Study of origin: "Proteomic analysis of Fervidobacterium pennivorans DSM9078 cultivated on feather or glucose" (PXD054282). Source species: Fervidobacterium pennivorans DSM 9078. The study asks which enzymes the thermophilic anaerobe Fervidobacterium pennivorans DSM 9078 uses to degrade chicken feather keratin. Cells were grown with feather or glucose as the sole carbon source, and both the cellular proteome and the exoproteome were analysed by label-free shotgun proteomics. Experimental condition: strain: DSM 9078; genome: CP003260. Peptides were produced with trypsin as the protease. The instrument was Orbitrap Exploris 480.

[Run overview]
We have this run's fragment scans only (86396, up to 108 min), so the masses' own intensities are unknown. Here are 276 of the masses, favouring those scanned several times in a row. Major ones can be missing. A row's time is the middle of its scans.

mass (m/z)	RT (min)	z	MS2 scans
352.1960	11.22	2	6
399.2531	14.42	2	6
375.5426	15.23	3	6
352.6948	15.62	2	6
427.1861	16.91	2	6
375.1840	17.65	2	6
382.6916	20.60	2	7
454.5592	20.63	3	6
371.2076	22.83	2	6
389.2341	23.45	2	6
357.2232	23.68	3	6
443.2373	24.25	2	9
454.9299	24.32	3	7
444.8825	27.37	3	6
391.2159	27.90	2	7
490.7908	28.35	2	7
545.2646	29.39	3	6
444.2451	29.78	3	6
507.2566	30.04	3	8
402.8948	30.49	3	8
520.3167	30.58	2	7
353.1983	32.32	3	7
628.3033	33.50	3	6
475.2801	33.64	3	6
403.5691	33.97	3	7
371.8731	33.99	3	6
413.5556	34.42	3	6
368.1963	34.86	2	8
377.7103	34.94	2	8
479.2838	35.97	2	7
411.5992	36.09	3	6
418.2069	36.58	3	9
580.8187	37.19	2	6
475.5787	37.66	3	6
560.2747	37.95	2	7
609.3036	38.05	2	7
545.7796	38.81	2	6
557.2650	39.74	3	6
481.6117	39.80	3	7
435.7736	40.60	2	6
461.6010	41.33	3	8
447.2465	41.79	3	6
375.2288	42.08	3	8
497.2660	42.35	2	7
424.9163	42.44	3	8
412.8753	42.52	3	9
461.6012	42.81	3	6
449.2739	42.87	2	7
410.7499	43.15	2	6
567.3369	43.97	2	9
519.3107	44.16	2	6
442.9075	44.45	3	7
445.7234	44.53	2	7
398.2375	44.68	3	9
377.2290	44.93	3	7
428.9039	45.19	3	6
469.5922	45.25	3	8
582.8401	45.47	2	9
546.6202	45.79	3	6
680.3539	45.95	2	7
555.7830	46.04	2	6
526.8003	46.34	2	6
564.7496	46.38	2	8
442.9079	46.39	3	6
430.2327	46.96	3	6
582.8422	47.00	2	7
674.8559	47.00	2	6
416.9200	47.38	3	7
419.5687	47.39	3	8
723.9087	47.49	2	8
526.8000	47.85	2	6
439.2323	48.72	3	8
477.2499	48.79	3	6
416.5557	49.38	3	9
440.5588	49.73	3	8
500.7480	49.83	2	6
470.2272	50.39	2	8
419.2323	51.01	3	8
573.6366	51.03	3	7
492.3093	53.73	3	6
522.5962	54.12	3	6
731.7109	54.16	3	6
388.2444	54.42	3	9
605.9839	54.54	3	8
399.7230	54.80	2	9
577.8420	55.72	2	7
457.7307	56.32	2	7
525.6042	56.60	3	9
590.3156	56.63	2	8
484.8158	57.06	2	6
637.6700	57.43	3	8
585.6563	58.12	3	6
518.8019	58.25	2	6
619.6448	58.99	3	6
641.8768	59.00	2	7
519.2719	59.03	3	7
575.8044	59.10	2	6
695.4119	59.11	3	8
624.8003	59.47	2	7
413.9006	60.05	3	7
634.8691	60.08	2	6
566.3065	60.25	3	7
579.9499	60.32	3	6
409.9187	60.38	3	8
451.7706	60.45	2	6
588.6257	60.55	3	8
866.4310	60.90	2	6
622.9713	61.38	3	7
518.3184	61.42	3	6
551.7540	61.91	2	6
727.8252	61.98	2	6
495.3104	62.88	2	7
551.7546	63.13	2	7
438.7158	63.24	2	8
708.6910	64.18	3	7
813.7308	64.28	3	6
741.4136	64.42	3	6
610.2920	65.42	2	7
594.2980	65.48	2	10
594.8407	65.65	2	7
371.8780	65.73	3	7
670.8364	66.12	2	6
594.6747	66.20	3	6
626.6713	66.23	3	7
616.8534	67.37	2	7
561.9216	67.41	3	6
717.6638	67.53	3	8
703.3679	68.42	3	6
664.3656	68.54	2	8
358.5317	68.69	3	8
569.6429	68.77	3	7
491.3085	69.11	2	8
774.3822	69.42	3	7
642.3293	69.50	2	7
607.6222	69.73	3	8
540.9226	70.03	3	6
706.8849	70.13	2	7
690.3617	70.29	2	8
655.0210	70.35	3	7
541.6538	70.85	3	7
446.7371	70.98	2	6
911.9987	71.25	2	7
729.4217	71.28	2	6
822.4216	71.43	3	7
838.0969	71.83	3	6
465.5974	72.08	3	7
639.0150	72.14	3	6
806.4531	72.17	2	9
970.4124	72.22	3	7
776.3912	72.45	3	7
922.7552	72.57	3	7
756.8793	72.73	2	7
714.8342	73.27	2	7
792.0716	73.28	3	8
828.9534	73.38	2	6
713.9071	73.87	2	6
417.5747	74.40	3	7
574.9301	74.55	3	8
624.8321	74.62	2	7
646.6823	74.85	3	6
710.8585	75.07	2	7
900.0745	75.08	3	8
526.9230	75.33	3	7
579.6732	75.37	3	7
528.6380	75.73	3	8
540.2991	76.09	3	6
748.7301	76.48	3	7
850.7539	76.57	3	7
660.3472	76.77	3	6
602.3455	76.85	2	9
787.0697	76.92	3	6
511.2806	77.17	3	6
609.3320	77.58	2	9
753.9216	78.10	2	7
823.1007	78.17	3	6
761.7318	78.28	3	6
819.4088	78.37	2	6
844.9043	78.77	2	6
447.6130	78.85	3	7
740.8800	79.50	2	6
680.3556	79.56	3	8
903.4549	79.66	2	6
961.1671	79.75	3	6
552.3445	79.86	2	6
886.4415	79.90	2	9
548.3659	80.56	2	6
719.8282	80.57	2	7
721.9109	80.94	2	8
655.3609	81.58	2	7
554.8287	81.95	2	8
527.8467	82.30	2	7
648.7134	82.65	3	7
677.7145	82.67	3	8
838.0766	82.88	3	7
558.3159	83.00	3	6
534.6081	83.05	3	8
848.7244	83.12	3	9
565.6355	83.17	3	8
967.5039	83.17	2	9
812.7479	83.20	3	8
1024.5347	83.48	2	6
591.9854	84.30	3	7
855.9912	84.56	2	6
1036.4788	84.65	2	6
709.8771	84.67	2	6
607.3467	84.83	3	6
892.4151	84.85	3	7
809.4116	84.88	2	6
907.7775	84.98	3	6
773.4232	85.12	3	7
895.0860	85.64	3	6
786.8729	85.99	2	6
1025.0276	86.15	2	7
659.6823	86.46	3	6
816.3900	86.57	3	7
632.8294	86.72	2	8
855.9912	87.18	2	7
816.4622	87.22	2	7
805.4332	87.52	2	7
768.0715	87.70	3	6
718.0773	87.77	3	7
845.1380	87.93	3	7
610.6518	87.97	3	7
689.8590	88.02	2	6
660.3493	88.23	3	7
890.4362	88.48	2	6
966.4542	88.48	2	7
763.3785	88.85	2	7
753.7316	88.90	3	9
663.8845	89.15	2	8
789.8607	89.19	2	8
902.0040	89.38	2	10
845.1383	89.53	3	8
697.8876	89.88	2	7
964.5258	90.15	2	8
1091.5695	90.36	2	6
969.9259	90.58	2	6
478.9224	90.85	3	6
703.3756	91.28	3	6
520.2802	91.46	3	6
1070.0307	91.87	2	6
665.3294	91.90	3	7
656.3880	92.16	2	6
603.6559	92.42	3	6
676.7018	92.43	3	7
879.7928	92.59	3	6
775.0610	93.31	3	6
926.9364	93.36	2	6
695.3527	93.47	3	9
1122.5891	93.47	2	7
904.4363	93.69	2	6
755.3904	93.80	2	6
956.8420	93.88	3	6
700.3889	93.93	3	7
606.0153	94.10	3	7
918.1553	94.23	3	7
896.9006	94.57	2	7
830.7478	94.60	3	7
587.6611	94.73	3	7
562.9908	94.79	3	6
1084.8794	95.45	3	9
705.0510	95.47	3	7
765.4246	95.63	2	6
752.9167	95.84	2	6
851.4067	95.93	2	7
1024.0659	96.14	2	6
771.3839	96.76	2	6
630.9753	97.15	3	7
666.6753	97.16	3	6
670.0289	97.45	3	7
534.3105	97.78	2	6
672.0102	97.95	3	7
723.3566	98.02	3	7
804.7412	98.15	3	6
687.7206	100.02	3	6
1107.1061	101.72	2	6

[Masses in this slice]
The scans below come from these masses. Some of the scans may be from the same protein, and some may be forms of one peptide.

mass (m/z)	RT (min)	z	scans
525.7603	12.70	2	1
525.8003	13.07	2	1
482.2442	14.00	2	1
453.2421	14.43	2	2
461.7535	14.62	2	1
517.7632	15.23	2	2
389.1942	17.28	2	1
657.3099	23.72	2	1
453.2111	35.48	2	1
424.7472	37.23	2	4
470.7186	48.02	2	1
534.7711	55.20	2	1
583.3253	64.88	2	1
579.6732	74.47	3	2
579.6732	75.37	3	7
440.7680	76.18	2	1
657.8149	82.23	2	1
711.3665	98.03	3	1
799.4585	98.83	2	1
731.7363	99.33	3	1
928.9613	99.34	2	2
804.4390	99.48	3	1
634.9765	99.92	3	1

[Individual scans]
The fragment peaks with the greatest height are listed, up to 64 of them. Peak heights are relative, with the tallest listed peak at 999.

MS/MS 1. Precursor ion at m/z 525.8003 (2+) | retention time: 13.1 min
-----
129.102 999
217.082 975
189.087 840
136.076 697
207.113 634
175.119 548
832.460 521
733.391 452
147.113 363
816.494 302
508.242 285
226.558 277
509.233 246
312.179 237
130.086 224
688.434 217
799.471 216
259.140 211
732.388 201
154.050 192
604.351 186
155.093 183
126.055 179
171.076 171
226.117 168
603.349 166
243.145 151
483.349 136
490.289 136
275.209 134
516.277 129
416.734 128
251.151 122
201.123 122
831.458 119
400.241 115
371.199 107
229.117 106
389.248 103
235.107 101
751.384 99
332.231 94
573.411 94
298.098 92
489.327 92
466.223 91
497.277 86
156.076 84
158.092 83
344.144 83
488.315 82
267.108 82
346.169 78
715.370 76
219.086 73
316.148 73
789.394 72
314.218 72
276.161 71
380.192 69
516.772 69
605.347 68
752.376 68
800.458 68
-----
Candidate: AYQDLKGKK (firm)
Protein: ABC-type transport system, periplasmic component/surface lipoprotein (Ferpe_0004, H9U9H4)
Peaks accounted for: y_1 at 147.113, y_2 at 275.209, y_3 at 332.231, y_5 at 573.411, y_6 at 688.434, y_7 at 816.494, y_8++ at 490.289, b_2 at 235.107, y_1-H2O at 129.102, y_1-NH3 at 130.086, y_3-H2O at 314.218, y_7-NH3 at 799.471, y_7-NH3++ at 400.241, b_7-NH3++ at 380.192, a_2 at 207.113, imm Y at 136.076

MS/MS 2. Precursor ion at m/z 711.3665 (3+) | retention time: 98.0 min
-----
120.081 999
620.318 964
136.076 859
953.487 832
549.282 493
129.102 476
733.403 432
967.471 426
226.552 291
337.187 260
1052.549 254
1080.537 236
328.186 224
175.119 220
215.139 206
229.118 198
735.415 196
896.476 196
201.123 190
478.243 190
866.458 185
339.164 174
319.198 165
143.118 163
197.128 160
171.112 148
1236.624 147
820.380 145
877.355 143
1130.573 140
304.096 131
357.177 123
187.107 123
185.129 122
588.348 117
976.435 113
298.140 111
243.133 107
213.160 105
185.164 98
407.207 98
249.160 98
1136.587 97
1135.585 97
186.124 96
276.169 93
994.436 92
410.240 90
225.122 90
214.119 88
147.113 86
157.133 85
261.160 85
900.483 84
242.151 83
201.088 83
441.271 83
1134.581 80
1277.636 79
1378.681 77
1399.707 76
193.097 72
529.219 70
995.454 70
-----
Candidate: FKEQESAFLVGYIAAAMTR (firm)
Protein: ABC-type transport system, periplasmic component/surface lipoprotein (Ferpe_0004, H9U9H4)
Peaks accounted for: y_1 at 175.119, y_3 at 407.207, y_4 at 478.243, y_5 at 549.282, y_6 at 620.318, y_7 at 733.403, y_9 at 953.487, y_10 at 1052.549, b_2 at 276.169, b_7 at 820.380, b_9 at 1080.537, b_11 at 1236.624, int IA-CO at 157.133, int IA at 185.129, int LV-CO at 185.164, int LV at 213.160, int AAA at 214.119, int FL at 261.160, imm F at 120.081, imm Y at 136.076

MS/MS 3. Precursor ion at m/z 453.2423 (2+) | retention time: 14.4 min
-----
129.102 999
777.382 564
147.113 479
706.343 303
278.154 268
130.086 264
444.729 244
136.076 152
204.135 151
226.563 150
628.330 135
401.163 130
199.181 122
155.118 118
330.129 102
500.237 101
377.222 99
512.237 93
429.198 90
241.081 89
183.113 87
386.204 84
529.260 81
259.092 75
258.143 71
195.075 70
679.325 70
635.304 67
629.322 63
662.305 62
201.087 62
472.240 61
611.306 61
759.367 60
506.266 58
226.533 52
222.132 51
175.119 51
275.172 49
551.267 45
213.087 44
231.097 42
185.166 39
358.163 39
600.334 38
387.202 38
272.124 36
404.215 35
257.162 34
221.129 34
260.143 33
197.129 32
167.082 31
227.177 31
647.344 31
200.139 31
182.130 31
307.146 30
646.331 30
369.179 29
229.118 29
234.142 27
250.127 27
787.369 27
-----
Candidate: KAAEEVMK (firm)
Protein: ABC-type transport system, periplasmic component/surface lipoprotein (Ferpe_0004, H9U9H4)
Peaks accounted for: y_1 at 147.113, y_2 at 278.154, y_3 at 377.222, y_4 at 506.266, y_5 at 635.304, y_6 at 706.343, y_7 at 777.382, b_2 at 200.139, b_5 at 529.260, b_6 at 628.330, b_7 at 759.367, y_1-H2O at 129.102, y_1-NH3 at 130.086, y_2-H2O at 260.143, b_2-H2O at 182.130, b_2-NH3 at 183.113, b_5-NH3 at 512.237, b_6-NH3 at 611.306, a_6 at 600.334, parent-NH3++ at 444.729, int AE at 201.087, int EV at 229.118, int EE-CO at 231.097, int EE-H2O at 241.081, int EE at 259.092, int AAE at 272.124, int AEE at 330.129, int EEV at 358.163, int AEEV at 429.198

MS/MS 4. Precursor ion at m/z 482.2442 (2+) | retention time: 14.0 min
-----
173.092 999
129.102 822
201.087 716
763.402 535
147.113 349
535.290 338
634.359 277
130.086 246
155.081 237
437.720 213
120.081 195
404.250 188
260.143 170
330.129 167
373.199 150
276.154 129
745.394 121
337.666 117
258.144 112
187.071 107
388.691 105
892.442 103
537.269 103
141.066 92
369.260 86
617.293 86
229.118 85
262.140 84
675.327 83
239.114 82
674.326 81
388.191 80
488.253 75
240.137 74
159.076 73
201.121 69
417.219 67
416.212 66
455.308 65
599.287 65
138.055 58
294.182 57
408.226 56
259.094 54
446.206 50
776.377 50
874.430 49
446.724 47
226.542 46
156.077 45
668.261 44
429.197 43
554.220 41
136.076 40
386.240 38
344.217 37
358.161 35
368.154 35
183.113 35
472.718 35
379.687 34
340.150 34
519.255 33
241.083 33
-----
Candidate: AEEVMKEK (firm)
Protein: ABC-type transport system, periplasmic component/surface lipoprotein (Ferpe_0004, H9U9H4)
Peaks accounted for: y_1 at 147.113, y_2 at 276.154, y_3 at 404.250, y_4 at 535.290, y_5 at 634.359, y_6 at 763.402, y_7 at 892.442, y_7++ at 446.724, b_2 at 201.087, b_3 at 330.129, b_4 at 429.197, y_1-H2O at 129.102, y_1-NH3 at 130.086, y_2-H2O at 258.144, y_3-H2O at 386.240, y_6-H2O at 745.394, y_6-H2O++ at 373.199, y_7-H2O at 874.430, y_7-H2O++ at 437.720, a_2 at 173.092, int EV-CO at 201.121, int EV at 229.118, int EE-H2O at 241.083, int EE at 259.094, int MK at 260.143, int EEV-H2O at 340.150, int EEV at 358.161, int EVMK at 488.253

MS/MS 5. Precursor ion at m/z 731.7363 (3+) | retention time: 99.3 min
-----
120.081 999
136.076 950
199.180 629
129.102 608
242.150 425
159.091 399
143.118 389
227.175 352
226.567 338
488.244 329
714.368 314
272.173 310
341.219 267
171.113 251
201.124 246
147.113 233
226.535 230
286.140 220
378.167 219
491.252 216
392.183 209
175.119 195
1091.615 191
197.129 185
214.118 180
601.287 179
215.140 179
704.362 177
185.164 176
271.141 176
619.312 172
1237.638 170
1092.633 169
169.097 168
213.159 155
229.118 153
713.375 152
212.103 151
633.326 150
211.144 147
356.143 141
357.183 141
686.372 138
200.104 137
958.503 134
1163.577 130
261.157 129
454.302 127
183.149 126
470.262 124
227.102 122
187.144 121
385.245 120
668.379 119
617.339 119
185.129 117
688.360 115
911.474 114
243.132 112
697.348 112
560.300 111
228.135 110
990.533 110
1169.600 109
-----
Candidate: GIDIAFDKELPNVINFLFK (tentative)
Protein: ABC-type transport system, periplasmic component/surface lipoprotein (Ferpe_0004, H9U9H4), if the peptide is right
Peaks accounted for: y_1 at 147.113, y_5 at 668.379, y_9 at 1091.615, b_2 at 171.113, b_3 at 286.140, b_5 at 470.262, b_6 at 617.339, y_1-H2O at 129.102, a_2 at 143.118, imm F at 120.081

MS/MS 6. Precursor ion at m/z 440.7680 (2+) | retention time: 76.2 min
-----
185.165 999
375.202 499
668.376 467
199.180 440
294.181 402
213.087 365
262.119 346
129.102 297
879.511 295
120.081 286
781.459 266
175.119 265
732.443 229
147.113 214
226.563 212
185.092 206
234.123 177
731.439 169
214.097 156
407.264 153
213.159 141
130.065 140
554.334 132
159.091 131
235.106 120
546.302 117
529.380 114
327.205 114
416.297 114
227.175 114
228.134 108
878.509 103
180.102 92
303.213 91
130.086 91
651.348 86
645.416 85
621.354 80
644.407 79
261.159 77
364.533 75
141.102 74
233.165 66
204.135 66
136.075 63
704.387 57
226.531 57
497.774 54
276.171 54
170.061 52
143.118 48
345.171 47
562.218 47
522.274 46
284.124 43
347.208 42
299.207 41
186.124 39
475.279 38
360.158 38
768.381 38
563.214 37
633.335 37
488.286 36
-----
Candidate: VINFLFK (firm)
Protein: ABC-type transport system, periplasmic component/surface lipoprotein (Ferpe_0004, H9U9H4)
Peaks accounted for: y_1 at 147.113, y_2 at 294.181, y_3 at 407.264, y_4 at 554.334, y_5 at 668.376, y_6 at 781.459, b_2 at 213.159, b_3 at 327.205, y_1-H2O at 129.102, y_1-NH3 at 130.086, y_2-H2O at 276.171, y_5-NH3 at 651.348, a_2 at 185.165, a_3 at 299.207, int INF at 375.202, int INFL at 488.286, int NFLF at 522.274, imm F at 120.081

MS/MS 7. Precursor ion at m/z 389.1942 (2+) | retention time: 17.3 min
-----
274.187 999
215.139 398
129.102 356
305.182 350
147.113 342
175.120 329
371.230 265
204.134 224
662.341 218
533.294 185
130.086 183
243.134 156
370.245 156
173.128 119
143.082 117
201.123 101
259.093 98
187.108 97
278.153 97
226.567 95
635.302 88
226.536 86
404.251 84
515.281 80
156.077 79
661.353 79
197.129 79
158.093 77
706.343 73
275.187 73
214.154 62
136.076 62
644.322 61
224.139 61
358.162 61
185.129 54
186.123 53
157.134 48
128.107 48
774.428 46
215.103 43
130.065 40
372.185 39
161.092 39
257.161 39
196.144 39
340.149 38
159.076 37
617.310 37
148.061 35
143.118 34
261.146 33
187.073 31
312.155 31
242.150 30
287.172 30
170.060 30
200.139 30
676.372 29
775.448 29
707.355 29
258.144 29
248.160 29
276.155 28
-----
Compared with scan 3, the neutral mass is about 128.10 Da lighter. Recurring here: scan 3's y_1, y_2, y_5 and y_6.
Candidate: AAEEVMK (good)
Protein: ABC-type transport system, periplasmic component/surface lipoprotein (Ferpe_0004, H9U9H4)
Peaks accounted for: y_1 at 147.113, y_2 at 278.153, y_5 at 635.302, y_6 at 706.343, b_2 at 143.082, y_1-H2O at 129.102, y_1-NH3 at 130.086

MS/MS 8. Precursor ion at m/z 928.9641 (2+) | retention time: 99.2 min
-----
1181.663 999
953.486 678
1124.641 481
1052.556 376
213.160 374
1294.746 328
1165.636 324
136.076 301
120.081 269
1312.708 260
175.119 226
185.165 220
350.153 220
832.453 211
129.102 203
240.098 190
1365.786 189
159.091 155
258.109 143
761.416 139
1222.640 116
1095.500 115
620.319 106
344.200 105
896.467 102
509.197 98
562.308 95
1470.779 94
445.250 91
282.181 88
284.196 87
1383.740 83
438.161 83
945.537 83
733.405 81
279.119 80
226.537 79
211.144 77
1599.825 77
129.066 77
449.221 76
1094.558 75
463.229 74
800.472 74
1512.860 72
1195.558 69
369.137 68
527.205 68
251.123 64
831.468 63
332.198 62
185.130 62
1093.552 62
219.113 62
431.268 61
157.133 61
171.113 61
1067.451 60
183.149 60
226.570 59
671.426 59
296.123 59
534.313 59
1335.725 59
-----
Against scan 2, the neutral mass is about 275.16 Da lighter. Recurring here: that scan's y_1, y_6, y_7, y_9 and y_10.
Candidate: EQESAFLVGYIAAAMTR (firm)
Protein: ABC-type transport system, periplasmic component/surface lipoprotein (Ferpe_0004, H9U9H4)
Peaks accounted for: y_1 at 175.119, y_6 at 620.319, y_7 at 733.405, y_8 at 896.467, y_9 at 953.486, y_10 at 1052.556, y_11 at 1165.636, y_12 at 1312.708, y_13 at 1383.740, y_14 at 1470.779, y_15 at 1599.825, b_2 at 258.109, b_2-H2O at 240.098, b_3-H2O at 369.137, b_5-H2O at 527.205, int AFL at 332.198, int AFLV at 431.268, imm F at 120.081, imm Y at 136.076

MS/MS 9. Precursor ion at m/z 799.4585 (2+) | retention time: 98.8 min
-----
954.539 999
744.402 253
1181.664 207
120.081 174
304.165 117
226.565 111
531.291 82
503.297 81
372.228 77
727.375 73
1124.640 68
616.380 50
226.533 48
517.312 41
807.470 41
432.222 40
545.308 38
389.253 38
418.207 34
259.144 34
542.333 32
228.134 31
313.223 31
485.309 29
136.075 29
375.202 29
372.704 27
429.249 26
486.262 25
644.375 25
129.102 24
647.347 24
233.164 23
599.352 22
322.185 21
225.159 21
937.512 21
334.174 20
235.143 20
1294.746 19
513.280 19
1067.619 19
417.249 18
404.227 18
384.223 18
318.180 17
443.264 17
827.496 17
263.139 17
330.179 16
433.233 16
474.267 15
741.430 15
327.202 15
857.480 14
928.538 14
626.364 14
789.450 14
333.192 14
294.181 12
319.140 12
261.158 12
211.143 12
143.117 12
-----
Candidate: VGFIGGIPIPPVERF (firm)
Protein: ABC-type transport system, periplasmic component/surface lipoprotein (Ferpe_0004, H9U9H4)
Peaks accounted for: y_2 at 322.185, y_5 at 647.347, y_6 at 744.402, y_7 at 857.480, y_7++ at 429.249, y_8 at 954.539, y_9 at 1067.619, y_10 at 1124.640, y_11 at 1181.664, y_12 at 1294.746, b_3 at 304.165, b_4 at 417.249, b_5 at 474.267, b_6 at 531.291, b_7 at 644.375, b_8 at 741.430, y_6-NH3 at 727.375, y_8-NH3 at 937.512, b_6-H2O at 513.280, b_7-H2O at 626.364, a_2 at 129.102, a_4 at 389.253, a_6 at 503.297, a_7 at 616.380, int IP at 211.143, int IGG at 228.134, int FI-CO at 233.164, int FI at 261.158, int PPV at 294.181, int GFI at 318.180, int GFIG at 375.202, imm F at 120.081

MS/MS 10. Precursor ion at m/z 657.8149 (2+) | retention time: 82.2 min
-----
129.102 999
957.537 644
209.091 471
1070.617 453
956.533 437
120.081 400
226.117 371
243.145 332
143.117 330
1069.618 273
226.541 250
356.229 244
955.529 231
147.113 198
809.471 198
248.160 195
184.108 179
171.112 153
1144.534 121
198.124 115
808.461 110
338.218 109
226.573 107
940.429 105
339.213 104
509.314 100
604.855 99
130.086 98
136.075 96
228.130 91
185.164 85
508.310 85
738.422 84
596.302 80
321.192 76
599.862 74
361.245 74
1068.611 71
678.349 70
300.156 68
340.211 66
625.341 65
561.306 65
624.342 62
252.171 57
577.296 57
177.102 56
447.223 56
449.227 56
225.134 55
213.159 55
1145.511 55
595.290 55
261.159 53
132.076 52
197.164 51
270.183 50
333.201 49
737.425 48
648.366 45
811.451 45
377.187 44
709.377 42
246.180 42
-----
Candidate: AVGFMMTDALMK (fair)
Protein: ABC-type transport system, periplasmic component/surface lipoprotein (Ferpe_0004, H9U9H4), if the peptide is right
Peaks accounted for: y_1 at 147.113, y_5 at 577.296, y_6 at 678.349, y_8 at 940.429, y_10 at 1144.534, b_2 at 171.112, b_3 at 228.130, y_1-H2O at 129.102, y_1-NH3 at 130.086, a_2 at 143.117, imm F at 120.081

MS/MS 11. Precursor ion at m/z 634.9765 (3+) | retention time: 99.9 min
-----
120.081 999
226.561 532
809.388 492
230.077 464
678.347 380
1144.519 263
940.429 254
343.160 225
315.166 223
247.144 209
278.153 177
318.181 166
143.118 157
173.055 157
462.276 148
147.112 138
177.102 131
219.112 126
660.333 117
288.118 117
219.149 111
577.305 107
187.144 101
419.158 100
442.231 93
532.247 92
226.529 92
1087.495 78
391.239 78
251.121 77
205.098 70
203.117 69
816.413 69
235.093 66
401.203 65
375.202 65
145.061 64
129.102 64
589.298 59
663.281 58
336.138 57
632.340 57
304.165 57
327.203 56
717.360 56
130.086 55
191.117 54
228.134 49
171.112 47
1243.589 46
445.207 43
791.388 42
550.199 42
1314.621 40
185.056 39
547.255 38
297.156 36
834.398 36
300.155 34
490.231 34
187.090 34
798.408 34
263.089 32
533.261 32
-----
Candidate: DGGIVFAVGFMMTDALMK (firm)
Protein: ABC-type transport system, periplasmic component/surface lipoprotein (Ferpe_0004, H9U9H4)
Peaks accounted for: y_1 at 147.112, y_2 at 278.153, y_3 at 391.239, y_4 at 462.276, y_5 at 577.305, y_6 at 678.347, y_7 at 809.388, y_8 at 940.429, y_9 at 1087.495, y_10 at 1144.519, y_11 at 1243.589, y_12 at 1314.621, b_2 at 173.055, b_3 at 230.077, b_4 at 343.160, b_5 at 442.231, b_6 at 589.298, b_7 at 660.333, b_9 at 816.413, y_1-H2O at 129.102, y_1-NH3 at 130.086, y_7-H2O at 791.388, b_9-H2O at 798.408, a_2 at 145.061, a_4 at 315.166, a_7 at 632.340, int GI-CO at 143.118, int GI at 171.112, int GF-CO at 177.102, int FA-CO at 191.117, int GF at 205.098, int FA at 219.112, int VF-CO at 219.149, int GGI at 228.134, int MM-CO at 235.093, int VF at 247.144, int MM at 263.089, int TDA at 288.118, int DAL at 300.155, int VGF at 304.165, int VFA at 318.181, int GGIV at 327.203, int GFM at 336.138, int FAVG at 375.202, int TDAL at 401.203, int MTDA at 419.158, imm F at 120.081

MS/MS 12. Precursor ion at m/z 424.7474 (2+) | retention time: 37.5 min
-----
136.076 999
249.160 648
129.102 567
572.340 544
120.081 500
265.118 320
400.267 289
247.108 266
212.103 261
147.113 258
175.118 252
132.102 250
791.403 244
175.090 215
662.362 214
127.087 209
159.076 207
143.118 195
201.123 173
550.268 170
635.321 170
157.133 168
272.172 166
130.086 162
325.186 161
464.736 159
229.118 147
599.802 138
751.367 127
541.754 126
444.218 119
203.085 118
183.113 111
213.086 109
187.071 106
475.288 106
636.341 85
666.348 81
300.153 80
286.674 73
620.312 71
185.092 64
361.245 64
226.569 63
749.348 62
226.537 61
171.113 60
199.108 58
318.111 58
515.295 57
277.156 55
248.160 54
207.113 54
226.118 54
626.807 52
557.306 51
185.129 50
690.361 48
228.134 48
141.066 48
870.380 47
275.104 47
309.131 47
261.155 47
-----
Candidate: YIPNLTK (firm)
Protein: ABC-type transport system, periplasmic component/surface lipoprotein (Ferpe_0004, H9U9H4)
Peaks accounted for: y_1 at 147.113, y_2 at 248.160, y_3 at 361.245, y_4 at 475.288, y_5 at 572.340, y_5++ at 286.674, b_2 at 277.156, y_1-H2O at 129.102, y_1-NH3 at 130.086, a_2 at 249.160, int IPN at 325.186, imm Y at 136.076

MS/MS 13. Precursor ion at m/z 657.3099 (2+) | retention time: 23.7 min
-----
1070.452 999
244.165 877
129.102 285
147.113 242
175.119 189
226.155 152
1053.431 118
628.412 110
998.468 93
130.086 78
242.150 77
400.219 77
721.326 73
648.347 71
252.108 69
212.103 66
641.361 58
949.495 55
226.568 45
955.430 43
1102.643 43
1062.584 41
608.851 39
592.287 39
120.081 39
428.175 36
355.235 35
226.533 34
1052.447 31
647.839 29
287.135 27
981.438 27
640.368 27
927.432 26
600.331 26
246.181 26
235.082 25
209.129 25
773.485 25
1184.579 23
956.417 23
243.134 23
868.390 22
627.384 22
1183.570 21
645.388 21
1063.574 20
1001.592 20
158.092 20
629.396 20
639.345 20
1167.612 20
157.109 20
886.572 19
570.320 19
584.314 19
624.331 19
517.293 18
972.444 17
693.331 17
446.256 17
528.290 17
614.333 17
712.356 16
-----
Candidate: RGYTNEFSDPK (firm)
Protein: ABC-type transport system, periplasmic component/surface lipoprotein (Ferpe_0004, H9U9H4)
Peaks accounted for: y_1 at 147.113, y_2 at 244.165, b_5 at 592.287, b_6 at 721.326, b_7 at 868.390, b_8 at 955.430, b_9 at 1070.452, y_1-H2O at 129.102, y_1-NH3 at 130.086, y_2-H2O at 226.155, b_9-H2O at 1052.447, b_9-NH3 at 1053.431, a_6 at 693.331, a_8 at 927.432, imm F at 120.081

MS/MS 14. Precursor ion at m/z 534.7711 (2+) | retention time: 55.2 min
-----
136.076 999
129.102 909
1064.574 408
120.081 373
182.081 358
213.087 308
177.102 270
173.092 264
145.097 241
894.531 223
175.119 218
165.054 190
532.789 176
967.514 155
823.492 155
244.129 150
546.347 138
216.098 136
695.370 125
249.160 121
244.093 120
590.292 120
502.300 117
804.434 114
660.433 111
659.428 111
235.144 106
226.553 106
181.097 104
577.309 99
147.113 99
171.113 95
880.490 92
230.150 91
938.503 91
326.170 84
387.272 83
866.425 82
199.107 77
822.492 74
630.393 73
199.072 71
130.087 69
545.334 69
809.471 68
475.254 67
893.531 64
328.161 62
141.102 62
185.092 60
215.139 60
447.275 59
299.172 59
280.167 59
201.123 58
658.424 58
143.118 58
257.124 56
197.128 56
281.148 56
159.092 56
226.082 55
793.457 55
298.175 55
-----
Candidate: VAQQYPTVY (fair)
Protein: ABC-type transport system, periplasmic component/surface lipoprotein (Ferpe_0004, H9U9H4), if the peptide is right
Peaks accounted for: y_1 at 182.081, y_2 at 281.148, b_2 at 171.113, b_3 at 299.172, b_5 at 590.292, a_2 at 143.118, imm Y at 136.076

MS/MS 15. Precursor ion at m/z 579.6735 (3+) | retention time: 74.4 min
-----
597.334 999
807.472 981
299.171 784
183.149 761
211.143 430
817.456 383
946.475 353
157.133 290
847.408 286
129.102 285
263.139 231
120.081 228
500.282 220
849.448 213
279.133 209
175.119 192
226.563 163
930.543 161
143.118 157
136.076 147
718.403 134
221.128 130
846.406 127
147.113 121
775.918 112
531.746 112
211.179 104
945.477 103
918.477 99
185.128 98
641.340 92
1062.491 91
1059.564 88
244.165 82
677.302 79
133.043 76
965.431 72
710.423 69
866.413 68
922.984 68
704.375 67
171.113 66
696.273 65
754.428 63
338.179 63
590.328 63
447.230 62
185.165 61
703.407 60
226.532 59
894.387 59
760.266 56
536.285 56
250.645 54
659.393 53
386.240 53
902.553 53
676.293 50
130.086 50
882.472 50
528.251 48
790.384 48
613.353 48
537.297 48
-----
Candidate: TGKVGFIGGIPIPPVER (firm)
Protein: ABC-type transport system, periplasmic component/surface lipoprotein (Ferpe_0004, H9U9H4)
Peaks accounted for: y_1 at 175.119, y_4 at 500.282, y_4++ at 250.645, y_5 at 597.334, y_5++ at 299.171, y_6 at 710.423, y_7 at 807.472, b_4 at 386.240, b_6 at 590.328, b_7 at 703.407, b_9 at 817.456, b_10 at 930.543, y_8-H2O at 902.553, int IG-CO at 143.118, int IG at 171.113, int IP-CO at 183.149, int IP at 211.143, imm F at 120.081

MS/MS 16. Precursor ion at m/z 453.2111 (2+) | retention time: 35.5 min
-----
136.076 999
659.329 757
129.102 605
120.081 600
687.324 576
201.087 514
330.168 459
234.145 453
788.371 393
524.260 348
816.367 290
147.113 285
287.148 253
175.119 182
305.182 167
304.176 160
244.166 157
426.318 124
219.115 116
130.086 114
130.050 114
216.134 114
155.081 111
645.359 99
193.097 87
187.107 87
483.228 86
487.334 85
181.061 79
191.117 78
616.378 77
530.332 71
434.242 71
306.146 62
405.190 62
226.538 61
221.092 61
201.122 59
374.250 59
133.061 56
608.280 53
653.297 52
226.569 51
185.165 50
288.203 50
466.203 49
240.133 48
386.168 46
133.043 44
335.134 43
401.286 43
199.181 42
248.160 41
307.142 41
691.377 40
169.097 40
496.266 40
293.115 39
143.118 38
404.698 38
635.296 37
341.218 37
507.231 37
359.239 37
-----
Candidate: FRYGYEA (fair)
Protein: ABC-type transport system, periplasmic component/surface lipoprotein (Ferpe_0004, H9U9H4), if the peptide is right
Peaks accounted for: b_2 at 304.176, b_4 at 524.260, b_5 at 687.324, b_6 at 816.367, y_2-H2O at 201.087, b_2-NH3 at 287.148, b_4-NH3 at 507.231, a_4 at 496.266, a_5 at 659.329, a_6 at 788.371, imm F at 120.081, imm Y at 136.076

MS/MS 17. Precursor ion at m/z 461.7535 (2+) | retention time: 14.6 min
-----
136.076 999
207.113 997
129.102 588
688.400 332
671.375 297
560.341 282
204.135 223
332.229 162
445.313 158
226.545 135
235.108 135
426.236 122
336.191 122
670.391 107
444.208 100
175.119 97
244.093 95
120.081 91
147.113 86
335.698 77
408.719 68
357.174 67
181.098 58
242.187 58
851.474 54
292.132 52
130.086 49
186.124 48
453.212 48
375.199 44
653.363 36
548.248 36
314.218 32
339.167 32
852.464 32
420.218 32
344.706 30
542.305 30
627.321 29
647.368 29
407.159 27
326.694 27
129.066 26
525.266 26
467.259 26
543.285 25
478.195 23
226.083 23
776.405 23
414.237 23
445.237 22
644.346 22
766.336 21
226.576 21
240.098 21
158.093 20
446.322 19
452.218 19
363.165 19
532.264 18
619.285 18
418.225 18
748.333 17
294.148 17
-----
Relative to scan 1, the neutral mass is about 128.09 Da lighter. The peaks in common include that scan's b_2 and y_1. Moved by the same mass, divided by the ion's charge: scan 1's y_3 to 204.135 (y_2 here), y_5 to 445.313 (y_4 here), y_6 to 560.341 (y_5 here), y_7 to 688.400 (y_6 here), y_8++ to 426.236 (y_7++ here).
Candidate: AYQDLKGK (firm)
Protein: ABC-type transport system, periplasmic component/surface lipoprotein (Ferpe_0004, H9U9H4)
Peaks accounted for: y_1 at 147.113, y_2 at 204.135, y_3 at 332.229, y_4 at 445.313, y_5 at 560.341, y_6 at 688.400, y_6++ at 344.706, y_7 at 851.474, y_7++ at 426.236, b_2 at 235.108, b_3 at 363.165, b_4 at 478.195, b_7 at 776.405, y_1-H2O at 129.102, y_1-NH3 at 130.086, y_2-H2O at 186.124, y_3-H2O at 314.218, y_6-H2O at 670.391, y_6-NH3 at 671.375, y_6-H2O++ at 335.698, y_6-NH3++ at 336.191, a_2 at 207.113, int LK at 242.187, int QD at 244.093, int YQ at 292.132, int YQD at 407.159, int DLKG at 414.237, imm Y at 136.076

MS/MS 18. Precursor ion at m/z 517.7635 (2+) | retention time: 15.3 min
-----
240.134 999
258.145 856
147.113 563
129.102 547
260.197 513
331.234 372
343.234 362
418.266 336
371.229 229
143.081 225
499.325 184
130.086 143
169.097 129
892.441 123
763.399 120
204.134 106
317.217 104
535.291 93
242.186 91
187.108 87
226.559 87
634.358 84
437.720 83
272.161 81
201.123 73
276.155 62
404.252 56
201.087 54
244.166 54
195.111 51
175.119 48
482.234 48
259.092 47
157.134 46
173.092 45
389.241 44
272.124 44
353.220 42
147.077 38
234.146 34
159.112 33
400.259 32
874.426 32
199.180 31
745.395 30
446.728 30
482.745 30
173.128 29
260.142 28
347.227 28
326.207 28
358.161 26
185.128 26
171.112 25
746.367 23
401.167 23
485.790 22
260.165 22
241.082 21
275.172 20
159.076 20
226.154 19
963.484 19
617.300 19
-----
Against scan 4, this peptide measures about 71.04 Da heavier. Shared peaks include scan 4's y_1, y_2, y_3, y_4, y_5, y_6, y_7 and y_7++. Moved by the same mass: that scan's b_2 to 272.124 (b_3 here), b_3 to 401.167 (b_4 here).
Candidate: AAEEVMKEK (firm)
Protein: ABC-type transport system, periplasmic component/surface lipoprotein (Ferpe_0004, H9U9H4)
Peaks accounted for: y_1 at 147.113, y_2 at 276.155, y_3 at 404.252, y_4 at 535.291, y_5 at 634.358, y_6 at 763.399, y_7 at 892.441, y_7++ at 446.728, y_8 at 963.484, b_2 at 143.081, b_3 at 272.124, b_4 at 401.167, y_1-H2O at 129.102, y_1-NH3 at 130.086, y_2-H2O at 258.145, y_6-H2O at 745.395, y_6-NH3 at 746.367, y_7-H2O at 874.426, y_7-H2O++ at 437.720, int EEV at 358.161

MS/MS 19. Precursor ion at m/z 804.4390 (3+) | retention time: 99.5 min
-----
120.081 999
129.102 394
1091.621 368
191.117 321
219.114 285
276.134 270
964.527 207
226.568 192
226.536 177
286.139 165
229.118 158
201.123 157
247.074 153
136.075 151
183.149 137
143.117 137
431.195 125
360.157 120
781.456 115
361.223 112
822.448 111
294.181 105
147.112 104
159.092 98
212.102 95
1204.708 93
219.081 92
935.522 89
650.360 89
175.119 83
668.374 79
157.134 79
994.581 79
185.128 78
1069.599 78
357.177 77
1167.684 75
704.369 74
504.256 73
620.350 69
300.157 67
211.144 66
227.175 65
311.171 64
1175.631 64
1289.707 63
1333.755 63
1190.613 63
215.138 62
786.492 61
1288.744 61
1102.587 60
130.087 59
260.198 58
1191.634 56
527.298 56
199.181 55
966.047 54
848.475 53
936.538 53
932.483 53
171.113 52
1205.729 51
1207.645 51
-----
Against scan 6, the neutral mass is about 1530.77 Da heavier. Shared peaks include scan 6's y_1, y_2, y_5 and y_6.
Candidate: FAGIDIAFDKELPNVINFLFK (firm)
Protein: ABC-type transport system, periplasmic component/surface lipoprotein (Ferpe_0004, H9U9H4)
Peaks accounted for: y_1 at 147.112, y_2 at 294.181, y_5 at 668.374, y_6 at 781.456, y_8 at 994.581, y_9 at 1091.621, y_10 at 1204.708, y_11 at 1333.755, b_2 at 219.114, b_3 at 276.134, y_1-H2O at 129.102, y_1-NH3 at 130.087, a_2 at 191.117, int GID at 286.139, int DIA at 300.157, int PNV at 311.171, int AGID at 357.177, imm F at 120.081

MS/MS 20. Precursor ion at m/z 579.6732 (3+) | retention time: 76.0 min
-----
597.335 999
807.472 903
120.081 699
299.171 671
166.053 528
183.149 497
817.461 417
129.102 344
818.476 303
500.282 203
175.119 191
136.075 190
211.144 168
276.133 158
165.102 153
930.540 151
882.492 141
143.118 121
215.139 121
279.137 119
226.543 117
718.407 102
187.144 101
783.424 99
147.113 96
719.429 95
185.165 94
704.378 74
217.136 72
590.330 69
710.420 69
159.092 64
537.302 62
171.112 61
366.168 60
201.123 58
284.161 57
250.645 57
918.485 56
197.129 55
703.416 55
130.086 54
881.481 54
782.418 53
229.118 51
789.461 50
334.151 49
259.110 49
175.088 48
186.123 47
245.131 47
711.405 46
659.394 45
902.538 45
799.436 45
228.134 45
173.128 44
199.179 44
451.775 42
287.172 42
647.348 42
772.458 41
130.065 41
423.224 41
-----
The same precursor as scan 15, but 2 min later. The peaks in common include that scan's b_10, y_1, y_4, y_4++, y_5, y_5++, y_6 and y_7.
Candidate: TGKVGFIGGIPIPPVER (firm)
Protein: ABC-type transport system, periplasmic component/surface lipoprotein (Ferpe_0004, H9U9H4)
Peaks accounted for: y_1 at 175.119, y_4 at 500.282, y_4++ at 250.645, y_5 at 597.335, y_5++ at 299.171, y_6 at 710.420, y_7 at 807.472, y_16++ at 818.476, b_3 at 287.172, b_6 at 590.330, b_7 at 703.416, b_9 at 817.461, b_10 at 930.540, y_7-H2O at 789.461, y_8-H2O at 902.538, y_8-H2O++ at 451.775, int IG-CO at 143.118, int IG at 171.112, int IP-CO at 183.149, int GK at 186.123, int PV at 197.129, int VE-CO at 201.123, int IP at 211.144, int IGG at 228.134, int VE at 229.118, int PPVE at 423.224, imm F at 120.081

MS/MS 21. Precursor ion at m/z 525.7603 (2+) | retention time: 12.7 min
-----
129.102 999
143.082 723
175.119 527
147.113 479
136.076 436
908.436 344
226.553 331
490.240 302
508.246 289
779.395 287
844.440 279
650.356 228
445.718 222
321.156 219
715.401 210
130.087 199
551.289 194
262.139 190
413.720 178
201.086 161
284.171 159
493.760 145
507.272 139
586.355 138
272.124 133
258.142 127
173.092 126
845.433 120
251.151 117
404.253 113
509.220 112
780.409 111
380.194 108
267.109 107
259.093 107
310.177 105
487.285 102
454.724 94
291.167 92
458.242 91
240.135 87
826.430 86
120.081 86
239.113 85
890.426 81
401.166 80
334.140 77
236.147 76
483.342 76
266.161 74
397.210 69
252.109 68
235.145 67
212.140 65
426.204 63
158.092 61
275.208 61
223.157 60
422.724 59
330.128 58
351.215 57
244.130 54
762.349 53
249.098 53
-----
Compared with scan 18, the neutral mass is about 15.99 Da heavier. Recurring here: that scan's b_2, b_3, b_4, y_1 and y_3. Shifted by that mass, divided by the ion's charge: scan 18's y_4 to 551.289, y_5 to 650.356, y_6 to 779.395, y_7 to 908.436, y_7++ to 454.724.
Candidate: AAEEVM(+15.99)KEK (firm)
Protein: ABC-type transport system, periplasmic component/surface lipoprotein (Ferpe_0004, H9U9H4)
Peaks accounted for: y_1 at 147.113, y_3 at 404.253, y_4 at 551.289, y_5 at 650.356, y_6 at 779.395, y_7 at 908.436, y_7++ at 454.724, y_8++ at 490.240, b_2 at 143.082, b_3 at 272.124, b_4 at 401.166, y_1-H2O at 129.102, y_1-NH3 at 130.087, y_2-H2O at 258.142, y_4-CH4SO at 487.285, y_5-CH4SO at 586.355, y_6-CH4SO at 715.401, y_7-CH4SO at 844.440, y_7-H2O at 890.426, y_7-CH4SO++ at 422.724, y_7-H2O++ at 445.718, y_8-CH4SO++ at 458.242, a_3 at 244.130, parent-CH4SO++ at 493.760, int AEE at 330.128

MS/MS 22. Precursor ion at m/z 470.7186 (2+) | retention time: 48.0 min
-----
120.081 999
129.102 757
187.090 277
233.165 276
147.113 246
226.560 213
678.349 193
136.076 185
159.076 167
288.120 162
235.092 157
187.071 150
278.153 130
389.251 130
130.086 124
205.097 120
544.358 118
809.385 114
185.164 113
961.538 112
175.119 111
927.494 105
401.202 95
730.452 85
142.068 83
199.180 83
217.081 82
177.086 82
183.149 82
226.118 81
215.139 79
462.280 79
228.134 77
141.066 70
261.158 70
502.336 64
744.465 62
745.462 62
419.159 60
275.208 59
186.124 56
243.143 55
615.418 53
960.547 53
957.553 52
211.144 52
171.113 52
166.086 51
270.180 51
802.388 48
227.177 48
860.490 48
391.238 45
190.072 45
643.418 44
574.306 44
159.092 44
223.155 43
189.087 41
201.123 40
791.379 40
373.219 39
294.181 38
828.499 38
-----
Compared with scan 11, the neutral mass is about 962.49 Da lighter. The peaks in common include scan 11's y_1, y_2, y_3, y_4, y_6 and y_7.
Candidate: MMTDALMK (firm)
Protein: ABC-type transport system, periplasmic component/surface lipoprotein (Ferpe_0004, H9U9H4)
Peaks accounted for: y_1 at 147.113, y_2 at 278.153, y_3 at 391.238, y_4 at 462.280, y_6 at 678.349, y_7 at 809.385, y_1-H2O at 129.102, y_1-NH3 at 130.086, y_7-H2O at 791.379, a_2 at 235.092

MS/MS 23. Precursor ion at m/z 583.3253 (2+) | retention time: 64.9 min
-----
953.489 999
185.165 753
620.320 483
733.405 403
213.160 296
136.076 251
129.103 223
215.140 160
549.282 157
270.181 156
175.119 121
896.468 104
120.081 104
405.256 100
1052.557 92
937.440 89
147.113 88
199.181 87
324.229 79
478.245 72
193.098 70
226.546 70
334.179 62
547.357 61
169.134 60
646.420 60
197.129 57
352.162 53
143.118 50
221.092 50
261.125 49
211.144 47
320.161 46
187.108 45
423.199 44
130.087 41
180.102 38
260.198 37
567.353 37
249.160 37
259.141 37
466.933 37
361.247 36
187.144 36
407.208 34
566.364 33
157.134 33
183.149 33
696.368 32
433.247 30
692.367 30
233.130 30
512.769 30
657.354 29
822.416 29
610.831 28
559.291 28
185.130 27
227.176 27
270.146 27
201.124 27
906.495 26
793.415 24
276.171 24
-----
Against scan 8, the neutral mass is about 691.28 Da lighter. Recurring here: that scan's y_1, y_6, y_7, y_8, y_9 and y_10.
Candidate: LVGYIAAAMTR (firm)
Protein: ABC-type transport system, periplasmic component/surface lipoprotein (Ferpe_0004, H9U9H4)
Peaks accounted for: y_1 at 175.119, y_3 at 407.208, y_4 at 478.245, y_5 at 549.282, y_6 at 620.320, y_7 at 733.405, y_8 at 896.468, y_9 at 953.489, y_10 at 1052.557, b_2 at 213.160, b_3 at 270.181, b_4 at 433.247, y_2-NH3 at 259.141, a_2 at 185.165, int IA-CO at 157.134, int IA at 185.130, int GY-CO at 193.098, int GY at 221.092, int VGY at 320.161, int GYI at 334.179, imm Y at 136.076

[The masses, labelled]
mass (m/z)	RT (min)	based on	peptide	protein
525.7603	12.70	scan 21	AAEEVM(+15.99)KEK	ABC-type transport system, periplasmic component/surface lipoprotein (H9U9H4)
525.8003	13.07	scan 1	AYQDLKGKK	ABC-type transport system, periplasmic component/surface lipoprotein (H9U9H4)
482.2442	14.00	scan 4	AEEVMKEK	ABC-type transport system, periplasmic component/surface lipoprotein (H9U9H4)
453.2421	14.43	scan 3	KAAEEVMK	ABC-type transport system, periplasmic component/surface lipoprotein (H9U9H4)
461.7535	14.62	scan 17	AYQDLKGK	ABC-type transport system, periplasmic component/surface lipoprotein (H9U9H4)
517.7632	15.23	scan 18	AAEEVMKEK	ABC-type transport system, periplasmic component/surface lipoprotein (H9U9H4)
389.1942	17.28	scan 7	AAEEVMK	ABC-type transport system, periplasmic component/surface lipoprotein (H9U9H4)
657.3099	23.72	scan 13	RGYTNEFSDPK	ABC-type transport system, periplasmic component/surface lipoprotein (H9U9H4)
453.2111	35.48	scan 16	FRYGYEA (uncertain)	ABC-type transport system, periplasmic component/surface lipoprotein (H9U9H4), if the peptide is right
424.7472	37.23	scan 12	YIPNLTK	ABC-type transport system, periplasmic component/surface lipoprotein (H9U9H4)
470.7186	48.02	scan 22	MMTDALMK	ABC-type transport system, periplasmic component/surface lipoprotein (H9U9H4)
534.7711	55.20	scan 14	VAQQYPTVY (uncertain)	ABC-type transport system, periplasmic component/surface lipoprotein (H9U9H4), if the peptide is right
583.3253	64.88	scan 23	LVGYIAAAMTR	ABC-type transport system, periplasmic component/surface lipoprotein (H9U9H4)
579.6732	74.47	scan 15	TGKVGFIGGIPIPPVER	ABC-type transport system, periplasmic component/surface lipoprotein (H9U9H4)
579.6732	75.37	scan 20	TGKVGFIGGIPIPPVER	ABC-type transport system, periplasmic component/surface lipoprotein (H9U9H4)
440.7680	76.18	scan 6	VINFLFK	ABC-type transport system, periplasmic component/surface lipoprotein (H9U9H4)
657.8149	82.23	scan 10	AVGFMMTDALMK (uncertain)	ABC-type transport system, periplasmic component/surface lipoprotein (H9U9H4), if the peptide is right
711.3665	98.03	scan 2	FKEQESAFLVGYIAAAMTR	ABC-type transport system, periplasmic component/surface lipoprotein (H9U9H4)
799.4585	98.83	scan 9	VGFIGGIPIPPVERF	ABC-type transport system, periplasmic component/surface lipoprotein (H9U9H4)
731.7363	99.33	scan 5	GIDIAFDKELPNVINFLFK (uncertain)	ABC-type transport system, periplasmic component/surface lipoprotein (H9U9H4), if the peptide is right
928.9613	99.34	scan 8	EQESAFLVGYIAAAMTR	ABC-type transport system, periplasmic component/surface lipoprotein (H9U9H4)
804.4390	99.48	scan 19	FAGIDIAFDKELPNVINFLFK	ABC-type transport system, periplasmic component/surface lipoprotein (H9U9H4)
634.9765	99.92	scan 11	DGGIVFAVGFMMTDALMK	ABC-type transport system, periplasmic component/surface lipoprotein (H9U9H4)

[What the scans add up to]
- Scans 1, 2, 3, 4, 6, 7, 8, 9, 11, 12, 13, 15, 17, 18, 19, 20, 21, 22 and 23: 17 peptides of ABC-type transport system, periplasmic component/surface lipoprotein (Ferpe_0004, H9U9H4). These scans cover residues 66-99, 109-164, 174-182 and 187-197 of its 366 residues. Scans 5, 10, 14 and 16 may belong here too.